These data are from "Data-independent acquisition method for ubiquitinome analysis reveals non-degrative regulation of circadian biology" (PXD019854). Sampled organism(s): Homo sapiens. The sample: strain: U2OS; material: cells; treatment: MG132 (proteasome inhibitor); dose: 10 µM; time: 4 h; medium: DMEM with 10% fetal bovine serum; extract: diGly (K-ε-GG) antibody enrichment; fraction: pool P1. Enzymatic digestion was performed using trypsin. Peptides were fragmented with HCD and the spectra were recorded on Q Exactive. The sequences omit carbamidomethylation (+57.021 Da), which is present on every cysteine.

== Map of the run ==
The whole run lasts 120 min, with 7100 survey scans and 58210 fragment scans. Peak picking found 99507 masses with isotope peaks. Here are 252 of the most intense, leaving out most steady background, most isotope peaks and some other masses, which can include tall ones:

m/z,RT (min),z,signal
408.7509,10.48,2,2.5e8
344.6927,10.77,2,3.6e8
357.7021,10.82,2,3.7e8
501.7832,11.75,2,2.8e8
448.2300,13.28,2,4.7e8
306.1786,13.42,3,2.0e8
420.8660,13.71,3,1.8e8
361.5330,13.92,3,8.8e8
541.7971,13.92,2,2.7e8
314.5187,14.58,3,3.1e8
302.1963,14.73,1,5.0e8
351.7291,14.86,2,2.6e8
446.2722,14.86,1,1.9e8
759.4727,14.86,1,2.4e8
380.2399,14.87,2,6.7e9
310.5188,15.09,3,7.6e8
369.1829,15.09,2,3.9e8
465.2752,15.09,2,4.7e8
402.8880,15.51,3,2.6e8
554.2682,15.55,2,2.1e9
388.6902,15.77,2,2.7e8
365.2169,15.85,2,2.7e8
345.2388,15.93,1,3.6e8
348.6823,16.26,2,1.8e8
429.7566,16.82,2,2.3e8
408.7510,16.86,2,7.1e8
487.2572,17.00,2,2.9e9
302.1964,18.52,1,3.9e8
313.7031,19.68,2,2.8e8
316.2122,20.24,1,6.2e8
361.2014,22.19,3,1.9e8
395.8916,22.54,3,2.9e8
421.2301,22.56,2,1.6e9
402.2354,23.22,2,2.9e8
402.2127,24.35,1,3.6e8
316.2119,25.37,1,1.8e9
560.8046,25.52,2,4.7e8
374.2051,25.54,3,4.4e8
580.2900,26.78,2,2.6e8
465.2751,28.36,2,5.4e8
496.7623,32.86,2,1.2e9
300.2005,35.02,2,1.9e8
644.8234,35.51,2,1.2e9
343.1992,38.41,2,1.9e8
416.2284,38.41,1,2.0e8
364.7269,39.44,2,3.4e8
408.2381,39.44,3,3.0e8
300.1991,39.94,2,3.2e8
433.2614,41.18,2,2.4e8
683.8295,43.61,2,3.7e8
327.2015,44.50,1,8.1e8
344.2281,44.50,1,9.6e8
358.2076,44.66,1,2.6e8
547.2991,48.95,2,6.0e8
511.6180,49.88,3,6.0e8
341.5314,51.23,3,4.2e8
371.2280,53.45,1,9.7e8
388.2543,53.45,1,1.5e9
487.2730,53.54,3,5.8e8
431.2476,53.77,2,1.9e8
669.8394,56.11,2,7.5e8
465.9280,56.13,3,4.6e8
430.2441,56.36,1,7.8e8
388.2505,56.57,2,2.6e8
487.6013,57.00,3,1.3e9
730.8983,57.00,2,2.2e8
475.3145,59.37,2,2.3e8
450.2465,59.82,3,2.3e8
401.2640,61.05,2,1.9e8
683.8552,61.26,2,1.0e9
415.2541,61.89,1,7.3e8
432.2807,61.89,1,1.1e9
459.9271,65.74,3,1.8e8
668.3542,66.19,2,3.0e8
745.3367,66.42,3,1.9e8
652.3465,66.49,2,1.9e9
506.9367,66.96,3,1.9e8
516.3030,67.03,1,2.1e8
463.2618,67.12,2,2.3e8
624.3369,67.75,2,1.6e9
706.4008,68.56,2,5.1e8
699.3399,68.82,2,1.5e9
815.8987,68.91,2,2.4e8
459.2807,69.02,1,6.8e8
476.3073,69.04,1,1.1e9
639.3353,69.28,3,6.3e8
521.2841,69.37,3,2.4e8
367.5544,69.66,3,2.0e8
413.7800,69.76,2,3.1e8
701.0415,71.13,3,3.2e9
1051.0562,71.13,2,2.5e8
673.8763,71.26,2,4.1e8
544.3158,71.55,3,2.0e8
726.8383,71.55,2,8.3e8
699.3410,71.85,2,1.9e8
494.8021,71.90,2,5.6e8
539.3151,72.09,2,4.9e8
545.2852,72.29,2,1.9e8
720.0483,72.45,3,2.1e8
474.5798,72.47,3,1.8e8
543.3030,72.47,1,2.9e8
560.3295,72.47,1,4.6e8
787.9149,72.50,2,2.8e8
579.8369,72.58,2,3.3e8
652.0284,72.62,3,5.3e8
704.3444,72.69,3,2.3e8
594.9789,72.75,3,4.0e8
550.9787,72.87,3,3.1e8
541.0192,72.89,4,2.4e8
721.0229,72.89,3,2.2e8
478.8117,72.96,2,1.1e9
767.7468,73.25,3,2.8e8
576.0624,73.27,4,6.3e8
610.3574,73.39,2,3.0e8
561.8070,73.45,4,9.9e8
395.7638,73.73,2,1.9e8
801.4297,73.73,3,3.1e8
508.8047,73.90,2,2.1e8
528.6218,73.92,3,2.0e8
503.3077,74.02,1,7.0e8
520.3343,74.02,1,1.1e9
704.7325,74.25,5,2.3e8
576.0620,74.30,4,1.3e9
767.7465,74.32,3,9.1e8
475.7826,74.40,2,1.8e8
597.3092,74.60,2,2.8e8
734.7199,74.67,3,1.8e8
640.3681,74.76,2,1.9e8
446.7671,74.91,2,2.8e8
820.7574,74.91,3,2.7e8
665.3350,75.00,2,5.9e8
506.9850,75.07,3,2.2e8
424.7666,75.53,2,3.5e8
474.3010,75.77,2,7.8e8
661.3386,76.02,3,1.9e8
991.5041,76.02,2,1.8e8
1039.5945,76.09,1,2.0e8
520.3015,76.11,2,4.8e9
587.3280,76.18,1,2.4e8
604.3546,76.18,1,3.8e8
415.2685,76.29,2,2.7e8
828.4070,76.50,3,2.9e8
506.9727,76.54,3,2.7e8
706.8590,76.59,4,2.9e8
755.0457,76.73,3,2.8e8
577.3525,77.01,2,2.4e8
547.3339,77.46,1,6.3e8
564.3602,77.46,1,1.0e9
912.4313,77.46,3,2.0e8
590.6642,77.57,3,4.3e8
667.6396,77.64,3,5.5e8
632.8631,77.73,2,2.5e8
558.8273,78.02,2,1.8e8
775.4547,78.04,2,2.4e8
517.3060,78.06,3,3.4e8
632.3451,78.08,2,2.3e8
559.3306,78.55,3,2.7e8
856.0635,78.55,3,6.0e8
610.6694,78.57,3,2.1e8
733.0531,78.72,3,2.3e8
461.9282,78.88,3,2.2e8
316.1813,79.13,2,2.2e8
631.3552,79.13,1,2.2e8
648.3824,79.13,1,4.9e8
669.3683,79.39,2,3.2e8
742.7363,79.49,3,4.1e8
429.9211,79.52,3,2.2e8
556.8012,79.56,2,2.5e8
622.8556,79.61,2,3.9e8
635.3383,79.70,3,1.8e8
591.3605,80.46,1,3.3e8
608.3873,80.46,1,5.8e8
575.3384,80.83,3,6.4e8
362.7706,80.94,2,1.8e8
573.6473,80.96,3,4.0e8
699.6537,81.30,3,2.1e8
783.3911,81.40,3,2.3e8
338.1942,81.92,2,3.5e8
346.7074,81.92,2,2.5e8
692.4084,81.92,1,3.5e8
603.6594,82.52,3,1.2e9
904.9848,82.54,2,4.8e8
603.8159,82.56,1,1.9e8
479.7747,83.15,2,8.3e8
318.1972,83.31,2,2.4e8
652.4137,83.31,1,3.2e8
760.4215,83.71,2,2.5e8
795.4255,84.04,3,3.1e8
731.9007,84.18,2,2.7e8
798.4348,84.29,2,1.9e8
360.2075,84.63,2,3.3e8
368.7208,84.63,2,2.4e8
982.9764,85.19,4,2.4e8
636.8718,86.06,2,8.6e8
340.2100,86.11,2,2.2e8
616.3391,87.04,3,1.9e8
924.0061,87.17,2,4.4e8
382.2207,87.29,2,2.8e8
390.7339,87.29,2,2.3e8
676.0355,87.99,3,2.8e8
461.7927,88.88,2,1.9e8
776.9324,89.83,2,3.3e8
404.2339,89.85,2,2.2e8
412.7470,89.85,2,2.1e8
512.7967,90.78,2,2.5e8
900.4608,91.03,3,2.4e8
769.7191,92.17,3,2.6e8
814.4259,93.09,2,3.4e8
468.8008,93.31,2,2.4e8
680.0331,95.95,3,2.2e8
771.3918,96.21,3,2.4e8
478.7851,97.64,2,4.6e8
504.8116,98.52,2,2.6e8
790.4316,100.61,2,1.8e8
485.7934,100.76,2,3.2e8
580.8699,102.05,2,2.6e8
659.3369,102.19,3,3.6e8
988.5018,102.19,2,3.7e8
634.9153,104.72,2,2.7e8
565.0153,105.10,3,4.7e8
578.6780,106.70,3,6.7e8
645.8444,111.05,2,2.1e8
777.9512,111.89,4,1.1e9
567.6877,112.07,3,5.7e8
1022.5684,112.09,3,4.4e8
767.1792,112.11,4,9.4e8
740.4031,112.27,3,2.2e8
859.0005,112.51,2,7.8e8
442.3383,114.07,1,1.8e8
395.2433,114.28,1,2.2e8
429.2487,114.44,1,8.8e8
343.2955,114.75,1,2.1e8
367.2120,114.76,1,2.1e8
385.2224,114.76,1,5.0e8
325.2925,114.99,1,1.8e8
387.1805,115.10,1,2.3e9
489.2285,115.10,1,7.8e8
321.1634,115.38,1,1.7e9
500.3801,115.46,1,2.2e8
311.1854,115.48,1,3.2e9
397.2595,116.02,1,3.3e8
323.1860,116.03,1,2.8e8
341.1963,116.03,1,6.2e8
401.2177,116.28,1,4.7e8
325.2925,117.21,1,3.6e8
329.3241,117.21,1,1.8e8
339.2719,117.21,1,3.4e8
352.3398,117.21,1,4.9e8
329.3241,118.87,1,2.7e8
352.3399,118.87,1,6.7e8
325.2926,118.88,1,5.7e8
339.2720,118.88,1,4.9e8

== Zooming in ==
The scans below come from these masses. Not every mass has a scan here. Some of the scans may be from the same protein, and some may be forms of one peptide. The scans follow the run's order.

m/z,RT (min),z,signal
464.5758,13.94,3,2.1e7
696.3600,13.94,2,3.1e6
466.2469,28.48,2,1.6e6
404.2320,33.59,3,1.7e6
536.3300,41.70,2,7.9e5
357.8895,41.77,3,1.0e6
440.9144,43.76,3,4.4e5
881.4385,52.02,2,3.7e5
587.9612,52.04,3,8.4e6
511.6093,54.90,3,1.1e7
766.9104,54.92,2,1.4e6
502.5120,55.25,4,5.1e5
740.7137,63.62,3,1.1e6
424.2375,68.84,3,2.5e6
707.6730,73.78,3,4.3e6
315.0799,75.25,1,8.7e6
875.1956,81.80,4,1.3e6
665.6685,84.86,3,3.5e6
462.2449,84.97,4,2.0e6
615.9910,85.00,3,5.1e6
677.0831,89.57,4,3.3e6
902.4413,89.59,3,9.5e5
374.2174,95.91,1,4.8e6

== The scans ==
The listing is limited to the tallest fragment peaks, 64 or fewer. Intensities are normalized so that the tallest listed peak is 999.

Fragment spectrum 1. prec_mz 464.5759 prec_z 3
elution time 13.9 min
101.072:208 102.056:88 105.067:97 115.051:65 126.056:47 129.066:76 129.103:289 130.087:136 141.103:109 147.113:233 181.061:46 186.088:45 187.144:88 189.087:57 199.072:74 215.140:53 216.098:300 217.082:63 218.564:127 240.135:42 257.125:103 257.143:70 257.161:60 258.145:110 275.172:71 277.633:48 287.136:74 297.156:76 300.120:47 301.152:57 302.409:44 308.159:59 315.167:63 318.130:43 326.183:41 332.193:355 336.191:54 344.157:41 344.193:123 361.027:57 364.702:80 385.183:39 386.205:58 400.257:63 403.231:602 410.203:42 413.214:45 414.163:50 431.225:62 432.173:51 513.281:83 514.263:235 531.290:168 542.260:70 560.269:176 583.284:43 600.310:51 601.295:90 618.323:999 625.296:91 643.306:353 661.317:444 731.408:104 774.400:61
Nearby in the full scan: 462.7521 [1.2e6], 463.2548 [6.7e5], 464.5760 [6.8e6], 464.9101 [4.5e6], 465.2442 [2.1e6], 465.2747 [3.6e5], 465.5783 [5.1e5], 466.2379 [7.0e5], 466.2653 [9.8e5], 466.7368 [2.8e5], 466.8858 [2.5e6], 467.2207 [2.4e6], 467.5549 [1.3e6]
Possible sequences:
- K(gg)TSETLSQAGQK, almost certain
Fragment matches: 101.07 Q immonium | 102.06 E immonium | 129.07 int AG | 129.10 y1-H2O | 130.09 y1-NH3 | 147.11 y1 | 186.09 int GQ | 187.14 int TL-CO | 189.09 int TS | 199.07 int SE-H2O | 215.14 int TL | 216.10 int SQ | 217.08 int SE | 257.13 int QAG | 257.16 y2-H2O | 258.15 y2-NH3 | 275.17 y2 | 287.14 int SQA | 300.12 int TSE-H2O | 301.15 y6-NH3(2+) | 315.17 y3-NH3 | 318.13 int TSE | 326.18 b2-H2O | 332.19 y3 | 344.16 int SQAG | 344.19 b2 | 385.18 int QAGQ | 386.21 y4-NH3 | 403.23 y4 | 413.21 b3-H2O | 431.23 b3 | 514.26 y5-NH3 | 531.29 y5 | 542.26 b4-H2O | 560.27 b4 | 600.31 y6-H2O | 601.30 y6-NH3 | 618.32 y6 | 643.31 b5-H2O | 661.32 b5 | 731.41 y7 | 774.40 b6

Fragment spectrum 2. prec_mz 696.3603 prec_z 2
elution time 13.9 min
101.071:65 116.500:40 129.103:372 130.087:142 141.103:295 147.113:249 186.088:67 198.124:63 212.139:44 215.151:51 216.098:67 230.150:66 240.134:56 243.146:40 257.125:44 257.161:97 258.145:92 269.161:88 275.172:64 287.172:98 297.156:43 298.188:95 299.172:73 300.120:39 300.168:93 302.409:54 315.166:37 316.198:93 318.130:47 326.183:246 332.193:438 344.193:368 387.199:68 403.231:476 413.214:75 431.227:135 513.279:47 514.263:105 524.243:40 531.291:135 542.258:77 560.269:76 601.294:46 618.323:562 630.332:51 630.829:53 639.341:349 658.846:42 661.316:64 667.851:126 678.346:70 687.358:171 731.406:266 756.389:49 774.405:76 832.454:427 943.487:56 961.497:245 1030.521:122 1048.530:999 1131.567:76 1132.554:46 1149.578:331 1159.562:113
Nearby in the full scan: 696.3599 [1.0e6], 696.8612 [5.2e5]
The same neutral mass as scan 1, in a different charge state and at about the same time. Recurring here: that scan's b6, y1, y2, y3, y4, y5, y6 and y7.
Possible sequences:
- K(gg)TSETLSQAGQK, almost certain
Fragment matches: 101.07 Q immonium | 129.10 y1-H2O | 130.09 y1-NH3 | 147.11 y1 | 186.09 int GQ | 215.15 a1 | 216.10 int SQ | 257.13 int QAG | 257.16 y2-H2O | 258.15 y2-NH3 | 275.17 y2 | 300.12 int TSE-H2O | 315.17 y3-NH3 | 316.20 a2 | 318.13 int TSE | 326.18 b2-H2O | 332.19 y3 | 344.19 b2 | 403.23 y4 | 413.21 b3-H2O | 431.23 b3 | 514.26 y5-NH3 | 531.29 y5 | 542.26 b4-H2O | 560.27 b4 | 601.29 y6-NH3 | 618.32 y6 | 661.32 b5 | 687.36 prec-H2O(2+) | 731.41 y7 | 756.39 b6-H2O | 774.41 b6 | 832.45 y8 | 943.49 y9-H2O | 961.50 y9 | 1030.52 y10-H2O | 1048.53 y10 | 1131.57 y11-H2O | 1132.55 y11-NH3 | 1149.58 y11

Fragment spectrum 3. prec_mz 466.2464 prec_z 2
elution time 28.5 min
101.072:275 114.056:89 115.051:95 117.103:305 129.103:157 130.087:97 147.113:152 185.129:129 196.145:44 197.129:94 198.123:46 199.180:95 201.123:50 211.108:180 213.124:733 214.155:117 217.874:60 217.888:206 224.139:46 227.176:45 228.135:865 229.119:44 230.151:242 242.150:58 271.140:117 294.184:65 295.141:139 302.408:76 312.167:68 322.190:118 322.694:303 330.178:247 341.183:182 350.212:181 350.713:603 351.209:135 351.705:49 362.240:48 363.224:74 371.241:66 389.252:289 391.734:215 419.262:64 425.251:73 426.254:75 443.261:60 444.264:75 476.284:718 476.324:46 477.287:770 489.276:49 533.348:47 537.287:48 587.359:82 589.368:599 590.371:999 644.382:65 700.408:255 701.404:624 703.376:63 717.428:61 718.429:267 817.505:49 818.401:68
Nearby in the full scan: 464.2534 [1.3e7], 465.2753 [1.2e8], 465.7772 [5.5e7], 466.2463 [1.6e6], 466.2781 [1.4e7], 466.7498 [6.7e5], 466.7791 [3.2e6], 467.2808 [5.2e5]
Possible sequences:
- IDDVVNTR, about even
Fragment matches: 201.12 a2 | 211.11 b2-H2O | 229.12 b2 | 489.28 y4 | 703.38 y6 | 818.40 y7

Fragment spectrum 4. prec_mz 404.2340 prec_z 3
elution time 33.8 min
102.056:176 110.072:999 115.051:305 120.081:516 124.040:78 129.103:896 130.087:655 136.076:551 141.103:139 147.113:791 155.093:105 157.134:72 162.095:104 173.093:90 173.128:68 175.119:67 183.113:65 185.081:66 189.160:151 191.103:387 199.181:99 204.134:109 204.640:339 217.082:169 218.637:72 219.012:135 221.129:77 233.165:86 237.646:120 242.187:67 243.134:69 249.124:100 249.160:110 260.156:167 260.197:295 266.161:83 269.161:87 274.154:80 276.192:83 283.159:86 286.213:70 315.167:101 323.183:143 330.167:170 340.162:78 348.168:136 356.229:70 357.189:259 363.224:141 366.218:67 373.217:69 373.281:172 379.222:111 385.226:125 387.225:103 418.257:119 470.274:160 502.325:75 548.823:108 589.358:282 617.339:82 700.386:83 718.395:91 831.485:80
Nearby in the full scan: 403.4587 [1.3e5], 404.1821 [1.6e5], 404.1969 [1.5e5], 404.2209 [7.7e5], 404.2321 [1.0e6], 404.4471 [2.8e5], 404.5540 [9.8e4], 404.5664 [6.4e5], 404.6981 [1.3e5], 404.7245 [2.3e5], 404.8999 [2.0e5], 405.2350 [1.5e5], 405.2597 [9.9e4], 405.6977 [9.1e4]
Possible sequences:
- HK(gg)LESELIK, highly likely
Fragment matches: 102.06 E immonium | 110.07 H immonium | 129.10 y1-H2O | 130.09 y1-NH3 | 147.11 y1 | 242.19 y2-H2O | 260.20 y2 | 330.17 int LES | 373.28 y3 | 502.33 y4 | 589.36 y5 | 700.39 y6-H2O | 718.40 y6 | 831.49 y7

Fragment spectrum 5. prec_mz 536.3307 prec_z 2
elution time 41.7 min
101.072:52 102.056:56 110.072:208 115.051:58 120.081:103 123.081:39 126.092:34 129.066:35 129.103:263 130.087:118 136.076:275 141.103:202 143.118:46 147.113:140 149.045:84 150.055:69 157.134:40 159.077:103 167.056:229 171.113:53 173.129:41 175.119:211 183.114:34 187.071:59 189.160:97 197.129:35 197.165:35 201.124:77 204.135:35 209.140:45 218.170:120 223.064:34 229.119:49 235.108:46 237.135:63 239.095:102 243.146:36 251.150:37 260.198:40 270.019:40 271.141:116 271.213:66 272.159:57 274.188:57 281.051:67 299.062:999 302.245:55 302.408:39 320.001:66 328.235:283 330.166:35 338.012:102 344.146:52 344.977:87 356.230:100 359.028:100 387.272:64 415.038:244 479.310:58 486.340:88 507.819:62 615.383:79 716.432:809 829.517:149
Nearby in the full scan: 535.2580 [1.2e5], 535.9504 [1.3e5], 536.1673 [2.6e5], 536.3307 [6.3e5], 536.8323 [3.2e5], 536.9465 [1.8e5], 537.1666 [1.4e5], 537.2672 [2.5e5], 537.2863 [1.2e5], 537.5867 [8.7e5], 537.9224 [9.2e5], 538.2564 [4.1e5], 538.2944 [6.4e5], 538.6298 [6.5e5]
Possible sequences:
- K(gg)ITEVLVR, almost certain
Fragment matches: 102.06 E immonium | 175.12 y1 | 274.19 y2 | 328.24 a2 | 330.17 int TEV | 356.23 b2 | 387.27 y3 | 486.34 y4 | 615.38 y5 | 716.43 y6 | 829.52 y7

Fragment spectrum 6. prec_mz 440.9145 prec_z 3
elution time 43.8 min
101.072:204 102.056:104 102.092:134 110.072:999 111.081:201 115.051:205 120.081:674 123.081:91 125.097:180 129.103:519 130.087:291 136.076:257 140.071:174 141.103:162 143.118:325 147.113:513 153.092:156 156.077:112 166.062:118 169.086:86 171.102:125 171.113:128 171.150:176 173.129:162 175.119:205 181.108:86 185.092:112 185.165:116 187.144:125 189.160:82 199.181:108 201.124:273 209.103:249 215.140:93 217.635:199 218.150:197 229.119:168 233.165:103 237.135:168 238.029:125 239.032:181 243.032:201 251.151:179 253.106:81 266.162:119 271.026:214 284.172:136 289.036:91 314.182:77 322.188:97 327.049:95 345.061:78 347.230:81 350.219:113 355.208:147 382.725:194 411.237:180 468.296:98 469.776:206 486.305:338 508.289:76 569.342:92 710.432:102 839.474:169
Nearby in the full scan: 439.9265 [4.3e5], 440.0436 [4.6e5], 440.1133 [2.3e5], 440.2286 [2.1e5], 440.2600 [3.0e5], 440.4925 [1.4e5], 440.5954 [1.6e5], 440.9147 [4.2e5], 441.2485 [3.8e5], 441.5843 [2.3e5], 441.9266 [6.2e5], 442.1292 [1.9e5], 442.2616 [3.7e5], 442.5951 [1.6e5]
Possible sequences:
- (pyro)-QTAVVEK(gg)IHAK, almost certain
Fragment matches: 101.07 Q immonium | 102.06 E immonium | 110.07 H immonium | 129.10 y1-H2O | 130.09 y1-NH3 | 147.11 y1 | 185.09 a2 | 201.12 y2-NH3 | 218.15 y2 | 322.19 int IHA | 355.21 y3 | 411.24 y6-H2O(2+) | 468.30 y4 | 469.78 y7(2+) | 710.43 y5 | 839.47 y6

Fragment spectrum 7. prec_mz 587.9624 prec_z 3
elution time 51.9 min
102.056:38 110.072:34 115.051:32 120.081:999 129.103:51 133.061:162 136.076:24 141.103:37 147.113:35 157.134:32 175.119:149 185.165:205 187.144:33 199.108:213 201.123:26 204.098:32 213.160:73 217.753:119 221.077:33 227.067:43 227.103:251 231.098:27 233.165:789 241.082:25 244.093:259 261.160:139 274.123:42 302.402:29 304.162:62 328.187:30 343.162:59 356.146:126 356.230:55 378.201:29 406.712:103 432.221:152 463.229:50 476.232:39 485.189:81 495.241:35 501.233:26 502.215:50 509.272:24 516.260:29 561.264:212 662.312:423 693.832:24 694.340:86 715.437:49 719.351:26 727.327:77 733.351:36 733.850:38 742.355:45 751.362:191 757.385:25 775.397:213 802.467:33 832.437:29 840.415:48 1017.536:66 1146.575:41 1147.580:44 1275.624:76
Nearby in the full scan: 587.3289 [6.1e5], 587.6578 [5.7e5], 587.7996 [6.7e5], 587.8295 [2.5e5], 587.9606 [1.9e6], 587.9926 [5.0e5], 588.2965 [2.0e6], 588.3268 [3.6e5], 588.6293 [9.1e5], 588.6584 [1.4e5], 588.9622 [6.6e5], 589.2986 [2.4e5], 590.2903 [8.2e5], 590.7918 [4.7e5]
Possible sequences:
- FLPEEEK(gg)LTEQER, almost certain
Fragment matches: 102.06 E immonium | 120.08 F immonium | 175.12 y1 | 199.11 int PE-CO | 227.10 int PE | 231.10 int TE | 233.17 a2 | 261.16 b2 | 304.16 y2 | 356.15 int PEE | 356.23 int K(gg)L | 432.22 y3 | 485.19 int PEEE | 501.23 int EEK(gg) | 509.27 y7(2+) | 561.26 y4 | 662.31 y5 | 693.83 y10-H2O(2+) | 727.33 b6-H2O | 742.36 y11-H2O(2+) | 751.36 y11(2+) | 757.39 y6-H2O | 775.40 y6 | 840.42 int PEEEK(gg)L | 1017.54 y7 | 1146.58 y8 | 1147.58 y8 13C | 1275.62 y9

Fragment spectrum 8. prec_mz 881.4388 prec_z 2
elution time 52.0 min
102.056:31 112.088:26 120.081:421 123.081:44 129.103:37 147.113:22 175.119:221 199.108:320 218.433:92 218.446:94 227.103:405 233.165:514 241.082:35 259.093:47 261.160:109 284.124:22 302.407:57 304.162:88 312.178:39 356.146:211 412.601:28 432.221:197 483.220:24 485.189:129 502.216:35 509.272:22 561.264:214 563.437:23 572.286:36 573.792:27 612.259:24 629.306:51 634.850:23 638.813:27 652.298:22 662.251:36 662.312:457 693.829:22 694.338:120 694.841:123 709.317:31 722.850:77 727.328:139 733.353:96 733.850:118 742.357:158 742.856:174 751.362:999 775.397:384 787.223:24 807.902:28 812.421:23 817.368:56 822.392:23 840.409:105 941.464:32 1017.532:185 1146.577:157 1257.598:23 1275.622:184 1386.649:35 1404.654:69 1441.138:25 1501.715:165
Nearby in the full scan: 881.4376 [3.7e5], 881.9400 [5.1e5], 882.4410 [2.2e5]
The same neutral mass as scan 7, at another charge and at about the same time. The peaks in common include that scan's y4, y5, y6, y7, y7(2+), y8, y9 and y11(2+).
Possible sequences:
- FLPEEEK(gg)LTEQER, almost certain
Fragment matches: 102.06 E immonium | 112.09 R-NH3 immonium | 120.08 F immonium | 175.12 y1 | 199.11 int PE-CO | 227.10 int PE | 233.17 a2 | 241.08 int EE-H2O | 259.09 int EE | 261.16 b2 | 304.16 y2 | 356.15 int PEE | 432.22 y3 | 485.19 int PEEE | 509.27 y7(2+) | 561.26 y4 | 573.79 y8(2+) | 629.31 y9-H2O(2+) | 662.31 y5 | 693.83 y10-H2O(2+) | 727.33 b6-H2O | 742.36 y11-H2O(2+) | 742.86 y11-H2O(2+) 13C | 751.36 y11(2+) | 775.40 y6 | 807.90 y12(2+) | 840.41 int PEEEK(gg)L | 1017.53 y7 | 1146.58 y8 | 1275.62 y9 | 1386.65 y10-H2O | 1404.65 y10 | 1501.72 y11

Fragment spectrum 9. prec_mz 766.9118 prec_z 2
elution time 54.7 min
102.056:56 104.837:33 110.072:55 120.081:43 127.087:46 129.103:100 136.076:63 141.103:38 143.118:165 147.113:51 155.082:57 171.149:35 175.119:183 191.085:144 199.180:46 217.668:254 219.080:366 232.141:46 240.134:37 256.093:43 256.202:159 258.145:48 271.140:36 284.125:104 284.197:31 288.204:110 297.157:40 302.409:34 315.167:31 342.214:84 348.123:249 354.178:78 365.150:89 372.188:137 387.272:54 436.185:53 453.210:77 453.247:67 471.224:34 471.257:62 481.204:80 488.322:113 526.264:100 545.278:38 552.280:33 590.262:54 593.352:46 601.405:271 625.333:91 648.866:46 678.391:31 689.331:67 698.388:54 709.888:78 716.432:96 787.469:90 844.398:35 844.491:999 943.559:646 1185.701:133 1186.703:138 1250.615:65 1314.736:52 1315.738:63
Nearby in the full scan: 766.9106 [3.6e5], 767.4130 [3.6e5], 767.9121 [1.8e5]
Possible sequences:
- M(ox)AEK(gg)VGADITVLR, almost certain
Fragment matches: 102.06 E immonium | 155.08 b2-CH4SO | 175.12 y1 | 191.09 a2 | 219.08 b2 | 284.13 b3-CH4SO | 288.20 y2 | 342.21 int K(gg)V | 348.12 b3 | 354.18 int EK(gg)-H2O | 372.19 int EK(gg) | 387.27 y3 | 453.25 int EK(gg)V-H2O | 471.26 int EK(gg)V | 488.32 y4 | 526.26 b4-CH4SO | 590.26 b4 | 593.35 y10(2+) | 601.41 y5 | 625.33 b5-CH4SO | 648.87 y11-H2O(2+) | 689.33 b5 | 716.43 y6 | 787.47 y7 | 844.49 y8 | 943.56 y9 | 1185.70 y10 | 1186.70 y10 13C | 1314.74 y11 | 1315.74 y11 13C

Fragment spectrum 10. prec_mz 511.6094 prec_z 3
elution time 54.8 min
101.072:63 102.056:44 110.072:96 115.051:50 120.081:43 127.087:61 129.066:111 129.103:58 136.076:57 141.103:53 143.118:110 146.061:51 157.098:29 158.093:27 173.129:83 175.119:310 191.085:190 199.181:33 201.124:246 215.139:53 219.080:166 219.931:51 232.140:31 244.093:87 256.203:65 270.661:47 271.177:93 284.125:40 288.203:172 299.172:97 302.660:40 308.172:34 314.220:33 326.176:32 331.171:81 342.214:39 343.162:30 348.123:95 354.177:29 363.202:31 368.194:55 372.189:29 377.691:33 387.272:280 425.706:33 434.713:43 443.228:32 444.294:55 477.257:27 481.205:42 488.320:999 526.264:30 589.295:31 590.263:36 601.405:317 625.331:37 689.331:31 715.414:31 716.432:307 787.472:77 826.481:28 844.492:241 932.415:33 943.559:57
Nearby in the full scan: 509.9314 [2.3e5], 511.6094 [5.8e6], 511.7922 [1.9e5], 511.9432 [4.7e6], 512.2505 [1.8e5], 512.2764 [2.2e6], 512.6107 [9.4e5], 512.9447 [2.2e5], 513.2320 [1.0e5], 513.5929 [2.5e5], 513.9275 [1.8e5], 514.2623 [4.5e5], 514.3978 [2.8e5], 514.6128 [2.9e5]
Same neutral mass as scan 9, at another charge and at about the same time. Recurring here: that scan's y2, y3, y4, y5, y6, y7, y8 and y9.
Possible sequences:
- M(ox)AEK(gg)VGADITVLR, almost certain
Fragment matches: 101.07 int GA-CO | 102.06 E immonium | 129.07 int GA | 129.10 int VG-CO | 157.10 int VG | 158.09 y1-NH3 | 173.13 int TV-CO | 175.12 y1 | 191.09 a2 | 201.12 int TV | 215.14 int IT | 219.08 b2 | 244.09 int GAD | 271.18 y2-NH3 | 284.13 b3-CH4SO | 288.20 y2 | 314.22 int K(gg)V-CO | 342.21 int K(gg)V | 343.16 int VGAD | 348.12 b3 | 354.18 int EK(gg)-H2O | 372.19 int EK(gg) | 387.27 y3 | 443.23 int AEK(gg) | 488.32 y4 | 526.26 b4-CH4SO | 590.26 b4 | 601.41 y5 | 625.33 b5-CH4SO | 689.33 b5 | 716.43 y6 | 787.47 y7 | 826.48 y8-H2O | 844.49 y8 | 932.42 b8 | 943.56 y9

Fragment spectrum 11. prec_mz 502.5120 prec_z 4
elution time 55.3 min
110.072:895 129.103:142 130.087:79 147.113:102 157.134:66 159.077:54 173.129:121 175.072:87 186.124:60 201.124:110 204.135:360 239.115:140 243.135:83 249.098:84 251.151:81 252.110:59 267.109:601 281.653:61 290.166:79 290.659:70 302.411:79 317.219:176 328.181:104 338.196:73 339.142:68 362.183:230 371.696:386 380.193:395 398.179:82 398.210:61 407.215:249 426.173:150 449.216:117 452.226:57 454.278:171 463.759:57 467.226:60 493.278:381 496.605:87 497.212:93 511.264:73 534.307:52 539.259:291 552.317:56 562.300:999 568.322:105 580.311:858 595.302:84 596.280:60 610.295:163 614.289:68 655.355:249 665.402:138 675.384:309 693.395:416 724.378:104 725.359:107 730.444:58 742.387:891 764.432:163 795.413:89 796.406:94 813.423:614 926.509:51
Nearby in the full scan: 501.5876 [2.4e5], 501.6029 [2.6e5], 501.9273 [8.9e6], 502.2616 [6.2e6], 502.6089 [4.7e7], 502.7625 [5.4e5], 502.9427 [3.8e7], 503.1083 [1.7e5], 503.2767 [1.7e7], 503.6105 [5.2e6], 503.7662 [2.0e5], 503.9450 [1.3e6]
Possible sequences:
- ELHSVASGIM(ox)LVGDGYRGK as its M+2 isotope, more likely than not
Fragment matches: 110.07 H immonium | 129.10 y1-H2O | 130.09 y1-NH3 | 147.11 y1 | 186.12 y2-H2O | 204.14 y2 | 243.14 b2 | 362.18 b3-H2O | 380.19 b3 | 407.22 y16(4+) | 449.22 b4-H2O | 467.23 b4 | 813.42 y16(2+)

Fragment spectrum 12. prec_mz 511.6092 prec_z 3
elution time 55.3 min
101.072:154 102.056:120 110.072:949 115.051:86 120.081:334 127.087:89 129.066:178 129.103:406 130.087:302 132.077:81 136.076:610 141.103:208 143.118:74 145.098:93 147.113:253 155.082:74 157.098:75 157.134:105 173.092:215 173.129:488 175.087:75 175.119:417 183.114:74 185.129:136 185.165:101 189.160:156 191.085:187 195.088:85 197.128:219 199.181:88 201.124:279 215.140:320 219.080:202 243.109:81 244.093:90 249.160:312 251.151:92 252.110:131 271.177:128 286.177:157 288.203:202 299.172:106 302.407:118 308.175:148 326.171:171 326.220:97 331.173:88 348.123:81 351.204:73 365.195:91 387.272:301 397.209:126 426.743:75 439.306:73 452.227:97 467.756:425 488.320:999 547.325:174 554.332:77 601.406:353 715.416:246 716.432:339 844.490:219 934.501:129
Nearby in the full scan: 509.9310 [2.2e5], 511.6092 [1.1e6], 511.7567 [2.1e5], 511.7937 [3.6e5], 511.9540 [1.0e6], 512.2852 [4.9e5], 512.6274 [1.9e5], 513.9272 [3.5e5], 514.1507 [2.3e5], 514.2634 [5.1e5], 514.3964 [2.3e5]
Same precursor as scan 10. The peaks in common include scan 10's b3, y1, y2, y3, y4, y5, y6 and y8.
Possible sequences:
- M(ox)AEK(gg)VGADITVLR, almost certain
Fragment matches: 102.06 E immonium | 155.08 b2-CH4SO | 175.12 y1 | 191.09 a2 | 219.08 b2 | 244.09 int GAD | 271.18 y2-NH3 | 288.20 y2 | 348.12 b3 | 387.27 y3 | 488.32 y4 | 601.41 y5 | 716.43 y6 | 844.49 y8

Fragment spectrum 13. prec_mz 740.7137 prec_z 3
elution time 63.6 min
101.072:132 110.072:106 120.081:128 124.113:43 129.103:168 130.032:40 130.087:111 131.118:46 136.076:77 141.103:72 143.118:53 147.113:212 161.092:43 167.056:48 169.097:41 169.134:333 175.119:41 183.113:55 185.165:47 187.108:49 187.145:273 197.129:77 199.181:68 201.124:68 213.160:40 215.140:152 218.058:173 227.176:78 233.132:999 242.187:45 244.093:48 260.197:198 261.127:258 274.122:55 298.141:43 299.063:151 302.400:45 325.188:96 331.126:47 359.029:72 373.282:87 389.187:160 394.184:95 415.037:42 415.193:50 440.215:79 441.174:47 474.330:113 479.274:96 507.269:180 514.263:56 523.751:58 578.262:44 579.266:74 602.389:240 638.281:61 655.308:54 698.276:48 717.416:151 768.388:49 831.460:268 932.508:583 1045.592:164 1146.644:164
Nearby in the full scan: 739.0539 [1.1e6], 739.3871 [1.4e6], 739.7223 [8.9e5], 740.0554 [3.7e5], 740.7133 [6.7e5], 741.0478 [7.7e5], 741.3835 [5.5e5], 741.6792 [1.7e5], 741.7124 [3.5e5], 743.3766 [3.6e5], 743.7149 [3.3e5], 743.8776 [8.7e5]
Possible sequences:
- M(ox)IQDGK(gg)GDVTITNDGATILK, almost certain
Fragment matches: 101.07 Q immonium | 129.10 y1-H2O | 130.09 y1-NH3 | 147.11 y1 | 183.11 int VT-H2O | 187.15 y3(2+) | 197.13 b2-CH4SO | 199.18 int IL-CO | 201.12 int VT | 215.14 int TI | 227.18 int IL | 233.13 a2 | 242.19 y2-H2O | 244.09 int QD | 260.20 y2 | 261.13 b2 | 325.19 b3-CH4SO | 331.13 int TND | 373.28 y3 | 389.19 b3 | 415.19 int DGK(gg) | 440.22 b4-CH4SO | 474.33 y4 | 514.26 int K(gg)GDV | 579.27 b10-H2O(2+) | 602.39 y6 | 717.42 y7 | 831.46 y8 | 932.51 y9 | 1045.59 y10 | 1146.64 y11

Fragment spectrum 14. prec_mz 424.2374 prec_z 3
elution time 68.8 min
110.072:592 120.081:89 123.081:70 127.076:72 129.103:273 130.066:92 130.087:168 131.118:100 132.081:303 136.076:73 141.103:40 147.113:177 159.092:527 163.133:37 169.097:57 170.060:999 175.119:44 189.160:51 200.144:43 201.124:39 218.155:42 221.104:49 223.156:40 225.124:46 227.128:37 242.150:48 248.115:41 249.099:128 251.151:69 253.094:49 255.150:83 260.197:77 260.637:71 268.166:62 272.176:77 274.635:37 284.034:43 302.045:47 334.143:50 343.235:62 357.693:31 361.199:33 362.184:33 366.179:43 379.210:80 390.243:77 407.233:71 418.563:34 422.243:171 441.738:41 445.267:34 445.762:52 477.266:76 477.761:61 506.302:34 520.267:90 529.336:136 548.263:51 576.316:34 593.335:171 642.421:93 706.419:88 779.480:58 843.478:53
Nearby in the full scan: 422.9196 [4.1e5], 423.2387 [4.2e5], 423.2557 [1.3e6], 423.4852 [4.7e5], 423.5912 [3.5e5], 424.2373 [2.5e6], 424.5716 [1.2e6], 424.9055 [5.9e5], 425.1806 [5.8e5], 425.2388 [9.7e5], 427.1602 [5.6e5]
Possible sequences:
- WLQHLSVM(ox)LK, almost certain
Fragment matches: 110.07 H immonium | 129.10 y1-H2O | 130.09 y1-NH3 | 147.11 y1 | 159.09 W immonium | 260.20 y2 | 272.18 a2 | 274.64 b4-NH3(2+) | 334.14 int SVM(ox) | 343.24 y3-CH4SO | 379.21 int LQH | 390.24 y7-CH4SO(2+) | 407.23 y3 | 418.56 prec-NH3(3+) | 422.24 y7(2+) | 477.27 y8-H2O(2+) | 477.76 y8-NH3(2+) | 506.30 y4 | 529.34 y5-CH4SO | 548.26 b4-NH3 | 593.34 y5 | 642.42 y6-CH4SO | 706.42 y6 | 779.48 y7-CH4SO | 843.48 y7

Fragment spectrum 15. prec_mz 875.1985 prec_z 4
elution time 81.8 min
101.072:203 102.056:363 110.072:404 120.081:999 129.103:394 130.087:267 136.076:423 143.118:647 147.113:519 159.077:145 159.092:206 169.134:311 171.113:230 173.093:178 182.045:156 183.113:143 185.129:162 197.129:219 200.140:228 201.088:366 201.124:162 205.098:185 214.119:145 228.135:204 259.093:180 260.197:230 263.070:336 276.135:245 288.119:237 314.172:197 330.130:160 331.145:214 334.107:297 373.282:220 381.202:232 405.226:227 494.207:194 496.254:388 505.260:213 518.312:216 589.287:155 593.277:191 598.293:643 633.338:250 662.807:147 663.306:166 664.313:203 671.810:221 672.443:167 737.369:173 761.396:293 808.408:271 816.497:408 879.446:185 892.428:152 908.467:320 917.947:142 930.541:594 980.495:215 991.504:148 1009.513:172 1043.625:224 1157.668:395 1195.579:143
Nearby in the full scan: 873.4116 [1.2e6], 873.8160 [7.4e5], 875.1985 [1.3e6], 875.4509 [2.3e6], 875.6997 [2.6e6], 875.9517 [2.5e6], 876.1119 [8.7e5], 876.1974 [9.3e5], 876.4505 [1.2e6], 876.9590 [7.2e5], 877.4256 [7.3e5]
Possible sequences:
- PVAHIDQFTADM(ox)LGSAELAEEVNLNGSGK(gg)LLK, almost certain
Fragment matches: 101.07 Q immonium | 102.06 E immonium | 110.07 H immonium | 120.08 F immonium | 129.10 y1-H2O | 130.09 y1-NH3 | 143.12 int VA-CO | 147.11 y1 | 159.08 int SA | 169.13 a2 | 171.11 int VA | 173.09 int TA | 185.13 int LA | 197.13 b2 | 200.14 int NL-CO | 201.09 int AE | 214.12 int VN | 228.14 int NL | 259.09 int EE | 260.20 y2 | 263.07 int DM(ox) | 276.14 int QF | 288.12 int TAD | 314.17 int AEL | 330.13 int AEE | 334.11 int ADM(ox) | 373.28 y3 | 381.20 b7(2+) | 405.23 b4 | 496.25 b9-H2O(2+) | 505.26 b9(2+) | 518.31 b5 | 589.29 b11-H2O(2+) | 598.29 b11(2+) | 633.34 b6 | 662.81 b12-H2O(2+) | 663.31 b12-H2O(2+) 13C | 671.81 b12(2+) | 672.44 y5 | 761.40 b7 | 808.41 y29(4+) | 816.50 y7 | 908.47 b8 | 930.54 y8 | 991.50 b9-H2O | 1009.51 b9 | 1043.63 y9 | 1157.67 y10 | 1195.58 b11

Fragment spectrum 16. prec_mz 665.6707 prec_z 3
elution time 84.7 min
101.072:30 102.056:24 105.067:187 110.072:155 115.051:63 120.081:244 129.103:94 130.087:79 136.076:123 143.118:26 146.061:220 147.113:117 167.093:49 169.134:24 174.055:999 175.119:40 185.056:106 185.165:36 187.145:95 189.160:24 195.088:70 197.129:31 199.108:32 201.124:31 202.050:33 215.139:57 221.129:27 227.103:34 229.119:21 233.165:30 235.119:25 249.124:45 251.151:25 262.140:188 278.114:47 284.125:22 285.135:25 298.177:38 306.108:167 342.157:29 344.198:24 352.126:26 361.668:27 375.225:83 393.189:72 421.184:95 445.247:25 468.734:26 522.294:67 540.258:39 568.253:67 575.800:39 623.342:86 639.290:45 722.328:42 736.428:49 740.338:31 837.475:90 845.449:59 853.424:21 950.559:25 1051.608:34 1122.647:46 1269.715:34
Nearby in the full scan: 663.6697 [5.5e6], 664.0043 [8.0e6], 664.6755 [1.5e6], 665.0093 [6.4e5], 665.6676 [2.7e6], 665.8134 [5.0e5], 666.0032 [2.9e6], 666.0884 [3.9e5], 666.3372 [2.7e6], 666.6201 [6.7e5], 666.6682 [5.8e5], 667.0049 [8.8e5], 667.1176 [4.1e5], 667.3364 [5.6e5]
Possible sequences:
- SW(diox)PEGHFATITLTFIDK, highly likely
Fragment matches: 102.06 E immonium | 110.07 H immonium | 120.08 F immonium | 129.10 y1-H2O | 130.09 y1-NH3 | 147.11 y1 | 262.14 y2 | 278.11 a2 | 284.13 int PEG | 306.11 b2 | 342.16 int GHF | 375.23 y3 | 421.18 int PEGH | 522.29 y4 | 568.25 int PEGHF | 623.34 y5 | 639.29 int PEGHFA | 736.43 y6 | 837.48 y7 | 845.45 y15(2+) | 950.56 y8 | 1051.61 y9 | 1122.65 y10 | 1269.72 y11

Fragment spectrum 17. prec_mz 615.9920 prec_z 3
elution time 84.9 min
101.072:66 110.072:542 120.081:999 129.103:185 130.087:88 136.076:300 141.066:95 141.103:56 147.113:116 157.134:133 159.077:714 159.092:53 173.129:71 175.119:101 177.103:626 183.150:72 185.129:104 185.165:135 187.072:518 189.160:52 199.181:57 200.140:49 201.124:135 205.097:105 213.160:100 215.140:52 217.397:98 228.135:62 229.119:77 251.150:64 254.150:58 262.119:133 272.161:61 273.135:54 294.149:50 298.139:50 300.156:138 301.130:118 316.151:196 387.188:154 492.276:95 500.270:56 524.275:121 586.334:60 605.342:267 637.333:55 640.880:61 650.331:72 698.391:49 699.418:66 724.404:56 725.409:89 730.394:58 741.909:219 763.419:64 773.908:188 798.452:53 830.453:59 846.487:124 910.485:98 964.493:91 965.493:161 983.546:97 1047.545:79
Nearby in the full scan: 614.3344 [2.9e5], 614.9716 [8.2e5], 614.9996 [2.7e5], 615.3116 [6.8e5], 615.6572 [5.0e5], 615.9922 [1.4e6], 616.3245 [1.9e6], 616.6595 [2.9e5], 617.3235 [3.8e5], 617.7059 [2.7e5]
Possible sequences:
- DALSDLALHFLNK(gg)M(ox)K, almost certain
Fragment matches: 110.07 H immonium | 120.08 F immonium | 129.10 y1-H2O | 130.09 y1-NH3 | 147.11 y1 | 157.13 int AL-CO | 159.08 a2 | 173.13 int LS-CO | 185.13 int AL | 187.07 b2 | 200.14 int LN-CO | 201.12 int LS | 228.14 int LN | 229.12 int DL | 251.15 int LH | 272.16 a3 | 294.15 y2 | 298.14 int LSD-H2O | 300.16 b3 | 316.15 int LSD | 387.19 b4 | 492.28 y7-CH4SO(2+) | 524.28 y7(2+) | 586.33 y4-CH4SO | 650.33 y4 | 698.39 y11-CH4SO(2+) | 699.42 y5-CH4SO | 730.39 y11(2+) | 741.91 y12-CH4SO(2+) | 763.42 y5 | 773.91 y12(2+) | 798.45 y13-CH4SO(2+) | 830.45 y13(2+) | 846.49 y6-CH4SO | 910.49 y6 | 983.55 y7-CH4SO | 1047.55 y7

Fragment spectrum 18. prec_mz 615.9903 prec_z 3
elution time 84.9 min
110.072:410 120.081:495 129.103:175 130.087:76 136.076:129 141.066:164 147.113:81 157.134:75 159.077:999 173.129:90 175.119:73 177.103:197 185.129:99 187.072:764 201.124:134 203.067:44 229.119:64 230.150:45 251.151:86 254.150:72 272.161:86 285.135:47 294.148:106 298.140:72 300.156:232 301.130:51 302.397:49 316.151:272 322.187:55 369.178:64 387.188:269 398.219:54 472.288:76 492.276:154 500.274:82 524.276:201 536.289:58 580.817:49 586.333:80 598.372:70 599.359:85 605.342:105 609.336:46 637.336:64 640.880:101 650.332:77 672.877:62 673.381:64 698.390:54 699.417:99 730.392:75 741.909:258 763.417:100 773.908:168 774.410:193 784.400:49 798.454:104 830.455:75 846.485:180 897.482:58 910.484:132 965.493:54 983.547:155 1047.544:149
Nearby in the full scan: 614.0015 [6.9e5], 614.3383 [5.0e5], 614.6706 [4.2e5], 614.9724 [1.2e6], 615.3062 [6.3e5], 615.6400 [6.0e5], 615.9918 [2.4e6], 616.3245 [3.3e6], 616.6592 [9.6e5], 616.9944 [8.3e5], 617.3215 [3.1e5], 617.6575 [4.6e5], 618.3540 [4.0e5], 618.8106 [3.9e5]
Same precursor as scan 17 and at about the same time. Recurring here: scan 17's y4, y5, y6, y7, y7(2+), y11(2+), y12(2+) and y13(2+).
Possible sequences:
- DALSDLALHFLNK(gg)M(ox)K, almost certain
Fragment matches: 110.07 H immonium | 120.08 F immonium | 129.10 y1-H2O | 130.09 y1-NH3 | 147.11 y1 | 157.13 int AL-CO | 159.08 a2 | 173.13 int LS-CO | 185.13 int AL | 187.07 b2 | 201.12 int LS | 203.07 int SD | 229.12 int DL | 230.15 y2-CH4SO | 251.15 int LH | 272.16 a3 | 285.14 int HF | 294.15 y2 | 298.14 int LSD-H2O | 300.16 b3 | 316.15 int LSD | 322.19 int ALH | 369.18 b4-H2O | 387.19 b4 | 398.22 int LHF | 472.29 y3-CH4SO | 492.28 y7-CH4SO(2+) | 524.28 y7(2+) | 536.29 y3 | 580.82 y8(2+) | 586.33 y4-CH4SO | 640.88 y10-CH4SO(2+) | 650.33 y4 | 672.88 y10(2+) | 673.38 y10(2+) 13C | 698.39 y11-CH4SO(2+) | 699.42 y5-CH4SO | 730.39 y11(2+) | 741.91 y12-CH4SO(2+) | 763.42 y5 | 773.91 y12(2+) | 774.41 y12(2+) 13C | 798.45 y13-CH4SO(2+) | 830.46 y13(2+) | 846.49 y6-CH4SO | 910.48 y6 | 983.55 y7-CH4SO | 1047.54 y7

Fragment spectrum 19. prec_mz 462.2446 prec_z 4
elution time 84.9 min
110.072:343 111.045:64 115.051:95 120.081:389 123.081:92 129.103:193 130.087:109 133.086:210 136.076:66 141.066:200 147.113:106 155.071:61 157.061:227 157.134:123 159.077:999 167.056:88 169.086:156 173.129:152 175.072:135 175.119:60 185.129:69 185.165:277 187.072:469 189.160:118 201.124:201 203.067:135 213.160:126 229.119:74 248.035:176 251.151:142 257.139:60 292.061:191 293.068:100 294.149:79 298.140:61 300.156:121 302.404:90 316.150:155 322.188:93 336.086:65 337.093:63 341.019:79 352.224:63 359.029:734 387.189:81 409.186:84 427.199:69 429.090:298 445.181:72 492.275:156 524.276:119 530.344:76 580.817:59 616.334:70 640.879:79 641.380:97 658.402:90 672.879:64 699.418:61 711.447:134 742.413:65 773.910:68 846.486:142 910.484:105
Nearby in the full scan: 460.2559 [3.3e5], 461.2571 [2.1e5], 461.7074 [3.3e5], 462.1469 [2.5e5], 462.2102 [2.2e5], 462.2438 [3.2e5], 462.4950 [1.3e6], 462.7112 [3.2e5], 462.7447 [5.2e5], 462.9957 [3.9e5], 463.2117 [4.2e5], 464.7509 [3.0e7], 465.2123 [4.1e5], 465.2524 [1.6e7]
The same neutral mass as scan 18, at another charge and at about the same time. Shared peaks include that scan's b4, y1, y2, y6, y7(2+), y8(2+), y10(2+) and y12(2+).
Possible sequences:
- DALSDLALHFLNK(gg)M(ox)K, almost certain
Fragment matches: 110.07 H immonium | 120.08 F immonium | 129.10 y1-H2O | 130.09 y1-NH3 | 147.11 y1 | 159.08 a2 | 187.07 b2 | 294.15 y2 | 298.14 int LSD-H2O | 300.16 b3 | 316.15 int LSD | 322.19 int ALH | 387.19 b4 | 492.28 y7-CH4SO(2+) | 524.28 y7(2+) | 580.82 y8(2+) | 616.33 y9(2+) | 640.88 y10-CH4SO(2+) | 641.38 y10-CH4SO(2+) 13C | 672.88 y10(2+) | 699.42 y5-CH4SO | 773.91 y12(2+) | 846.49 y6-CH4SO | 910.48 y6

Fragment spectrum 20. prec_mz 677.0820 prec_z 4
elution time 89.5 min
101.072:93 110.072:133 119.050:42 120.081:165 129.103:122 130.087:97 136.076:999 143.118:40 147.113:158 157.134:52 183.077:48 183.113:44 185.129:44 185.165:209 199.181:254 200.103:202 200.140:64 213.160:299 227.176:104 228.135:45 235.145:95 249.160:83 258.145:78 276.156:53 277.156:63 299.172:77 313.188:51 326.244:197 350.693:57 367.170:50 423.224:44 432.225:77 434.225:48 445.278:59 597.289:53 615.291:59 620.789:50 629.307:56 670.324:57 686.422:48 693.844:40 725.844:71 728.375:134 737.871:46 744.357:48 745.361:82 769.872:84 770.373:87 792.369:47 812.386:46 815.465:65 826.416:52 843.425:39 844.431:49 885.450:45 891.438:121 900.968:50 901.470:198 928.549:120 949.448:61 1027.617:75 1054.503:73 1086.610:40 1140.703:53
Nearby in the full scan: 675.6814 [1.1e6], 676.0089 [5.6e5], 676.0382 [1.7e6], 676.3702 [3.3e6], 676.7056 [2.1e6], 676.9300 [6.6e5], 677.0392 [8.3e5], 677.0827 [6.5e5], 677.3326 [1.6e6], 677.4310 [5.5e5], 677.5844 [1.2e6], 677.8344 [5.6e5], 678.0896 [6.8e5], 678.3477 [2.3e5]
Possible sequences:
- VYTHNLYYLAQVYQHLEM(ox)FEK, almost certain
Fragment matches: 101.07 Q immonium | 110.07 H immonium | 120.08 F immonium | 129.10 y1-H2O | 130.09 y1-NH3 | 136.08 Y immonium | 147.11 y1 | 157.13 int LA-CO | 185.13 int LA | 200.10 int AQ | 200.14 int NL-CO | 228.14 int NL | 235.15 a2 | 249.16 int LY-CO | 258.15 y2-H2O | 276.16 y2 | 277.16 int LY | 299.17 int AQV | 313.19 int LAQ | 423.22 y3 | 615.29 b5 | 620.79 y9(2+) | 670.32 y10(2+) | 725.84 y11-NH3(2+) | 728.38 b6 | 737.87 y12-CH4SO(2+) | 769.87 y12(2+) | 770.37 y12(2+) 13C | 812.39 y6 | 826.42 y13(2+) | 885.45 y7-CH4SO | 891.44 b7 | 949.45 y7 | 1054.50 b8
Likely interfering peptide: VLLVLELQGLQK, 2+, precursor 676.93. Ions: 213.16 b2 | 326.24 b3 | 445.28 y4 | 686.42 y6 | 815.47 y7 | 928.55 y8 | 1027.62 y9 | 1140.70 y10

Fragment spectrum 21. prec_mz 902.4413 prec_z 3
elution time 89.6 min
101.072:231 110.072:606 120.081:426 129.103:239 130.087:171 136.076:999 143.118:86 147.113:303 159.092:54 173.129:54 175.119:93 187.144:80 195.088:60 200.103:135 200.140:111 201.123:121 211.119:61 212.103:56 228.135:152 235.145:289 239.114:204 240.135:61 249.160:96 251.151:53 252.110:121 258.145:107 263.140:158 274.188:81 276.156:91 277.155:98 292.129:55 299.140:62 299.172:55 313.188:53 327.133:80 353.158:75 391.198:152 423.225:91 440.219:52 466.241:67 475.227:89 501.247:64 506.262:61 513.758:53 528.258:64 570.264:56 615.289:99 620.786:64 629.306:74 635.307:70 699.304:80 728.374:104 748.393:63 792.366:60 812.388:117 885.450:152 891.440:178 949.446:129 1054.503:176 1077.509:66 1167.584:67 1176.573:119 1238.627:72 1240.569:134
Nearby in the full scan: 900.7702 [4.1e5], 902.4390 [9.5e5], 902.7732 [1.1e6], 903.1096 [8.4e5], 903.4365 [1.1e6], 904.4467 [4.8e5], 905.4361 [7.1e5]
Same neutral mass as scan 20, in a different charge state and at about the same time. Recurring here: that scan's b7, b8, y1, y2, y3, y6, y7 and y9(2+).
Possible sequences:
- VYTHNLYYLAQVYQHLEM(ox)FEK, almost certain
Fragment matches: 101.07 Q immonium | 110.07 H immonium | 120.08 F immonium | 129.10 y1-H2O | 130.09 y1-NH3 | 136.08 Y immonium | 147.11 y1 | 200.10 int AQ | 200.14 int NL-CO | 211.12 int TH-CO | 228.14 int NL | 235.15 a2 | 239.11 int TH | 249.16 int LY-CO | 251.15 int HL | 252.11 int HN | 258.15 y2-H2O | 263.14 b2 | 276.16 y2 | 277.16 int LY | 292.13 int YQ | 299.14 b5-H2O(2+) | 299.17 int AQV | 313.19 int LAQ | 327.13 int YY | 353.16 int THN | 391.20 int NLY | 423.23 y3 | 440.22 int LYY | 466.24 int THNL | 475.23 y7(2+) | 501.25 b4 | 506.26 y4-CH4SO | 528.26 int HNLY | 570.26 y4 | 615.29 b5 | 620.79 y9(2+) | 635.31 y5-CH4SO | 699.30 y5 | 728.37 b6 | 748.39 y6-CH4SO | 812.39 y6 | 885.45 y7-CH4SO | 891.44 b7 | 949.45 y7 | 1054.50 b8 | 1077.51 y8 | 1167.58 b9 | 1176.57 y9-CH4SO | 1238.63 b10 | 1240.57 y9

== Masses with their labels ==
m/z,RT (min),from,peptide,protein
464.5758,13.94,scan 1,K(gg)TSETLSQAGQK,TPD52
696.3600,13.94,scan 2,K(gg)TSETLSQAGQK,TPD52
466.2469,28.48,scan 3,IDDVVNTR (only a guess),"CCT4, if the peptide is right"
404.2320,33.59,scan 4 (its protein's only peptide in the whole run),HK(gg)LESELIK,P3H2 (rests on one peptide)
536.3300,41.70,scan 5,K(gg)ITEVLVR,GTPBP2
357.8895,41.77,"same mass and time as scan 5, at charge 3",K(gg)ITEVLVR,GTPBP2
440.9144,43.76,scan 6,(pyro)-QTAVVEK(gg)IHAK,GTPBP2
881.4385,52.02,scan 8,FLPEEEK(gg)LTEQER,KIFBP
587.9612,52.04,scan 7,FLPEEEK(gg)LTEQER,KIFBP
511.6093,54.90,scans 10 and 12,M(ox)AEK(gg)VGADITVLR,GTPBP2
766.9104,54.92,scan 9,M(ox)AEK(gg)VGADITVLR,GTPBP2
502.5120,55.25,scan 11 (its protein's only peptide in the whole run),ELHSVASGIM(ox)LVGDGYRGK as its M+2 isotope (uncertain),"P3H2, if the peptide is right (rests on one peptide)"
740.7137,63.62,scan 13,M(ox)IQDGK(gg)GDVTITNDGATILK,CCT4
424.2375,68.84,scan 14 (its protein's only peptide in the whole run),WLQHLSVM(ox)LK,MTMR4 (rests on one peptide)
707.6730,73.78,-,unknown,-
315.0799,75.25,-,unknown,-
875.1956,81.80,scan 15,PVAHIDQFTADM(ox)LGSAELAEEVNLNGSGK(gg)LLK,CCT4
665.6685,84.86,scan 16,SW(diox)PEGHFATITLTFIDK,AHSA1
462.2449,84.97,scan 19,DALSDLALHFLNK(gg)M(ox)K,CCT4
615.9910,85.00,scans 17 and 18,DALSDLALHFLNK(gg)M(ox)K,CCT4
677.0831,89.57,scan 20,VYTHNLYYLAQVYQHLEM(ox)FEK,KIFBP
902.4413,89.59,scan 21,VYTHNLYYLAQVYQHLEM(ox)FEK,KIFBP
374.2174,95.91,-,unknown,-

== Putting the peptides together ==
- Scans 5, 6, 9, 10 and 12: 3 peptides of GTP-binding protein 2 (GTPBP2, Q9BX10). These scans cover residues 130-142, 155-162 and 534-544 of its 602 residues.
- Scans 7, 8, 20 and 21: 2 peptides of KIF-binding protein (KIFBP, Q96EK5). These scans cover residues 187-199 and 206-226 of its 621 residues.
- Scans 13, 15, 17, 18 and 19: 3 peptides of T-complex protein 1 subunit delta (CCT4, P50991). These scans cover residues 60-79, 307-321 and 344-375 of its 539 residues. Scan 3 may belong here too.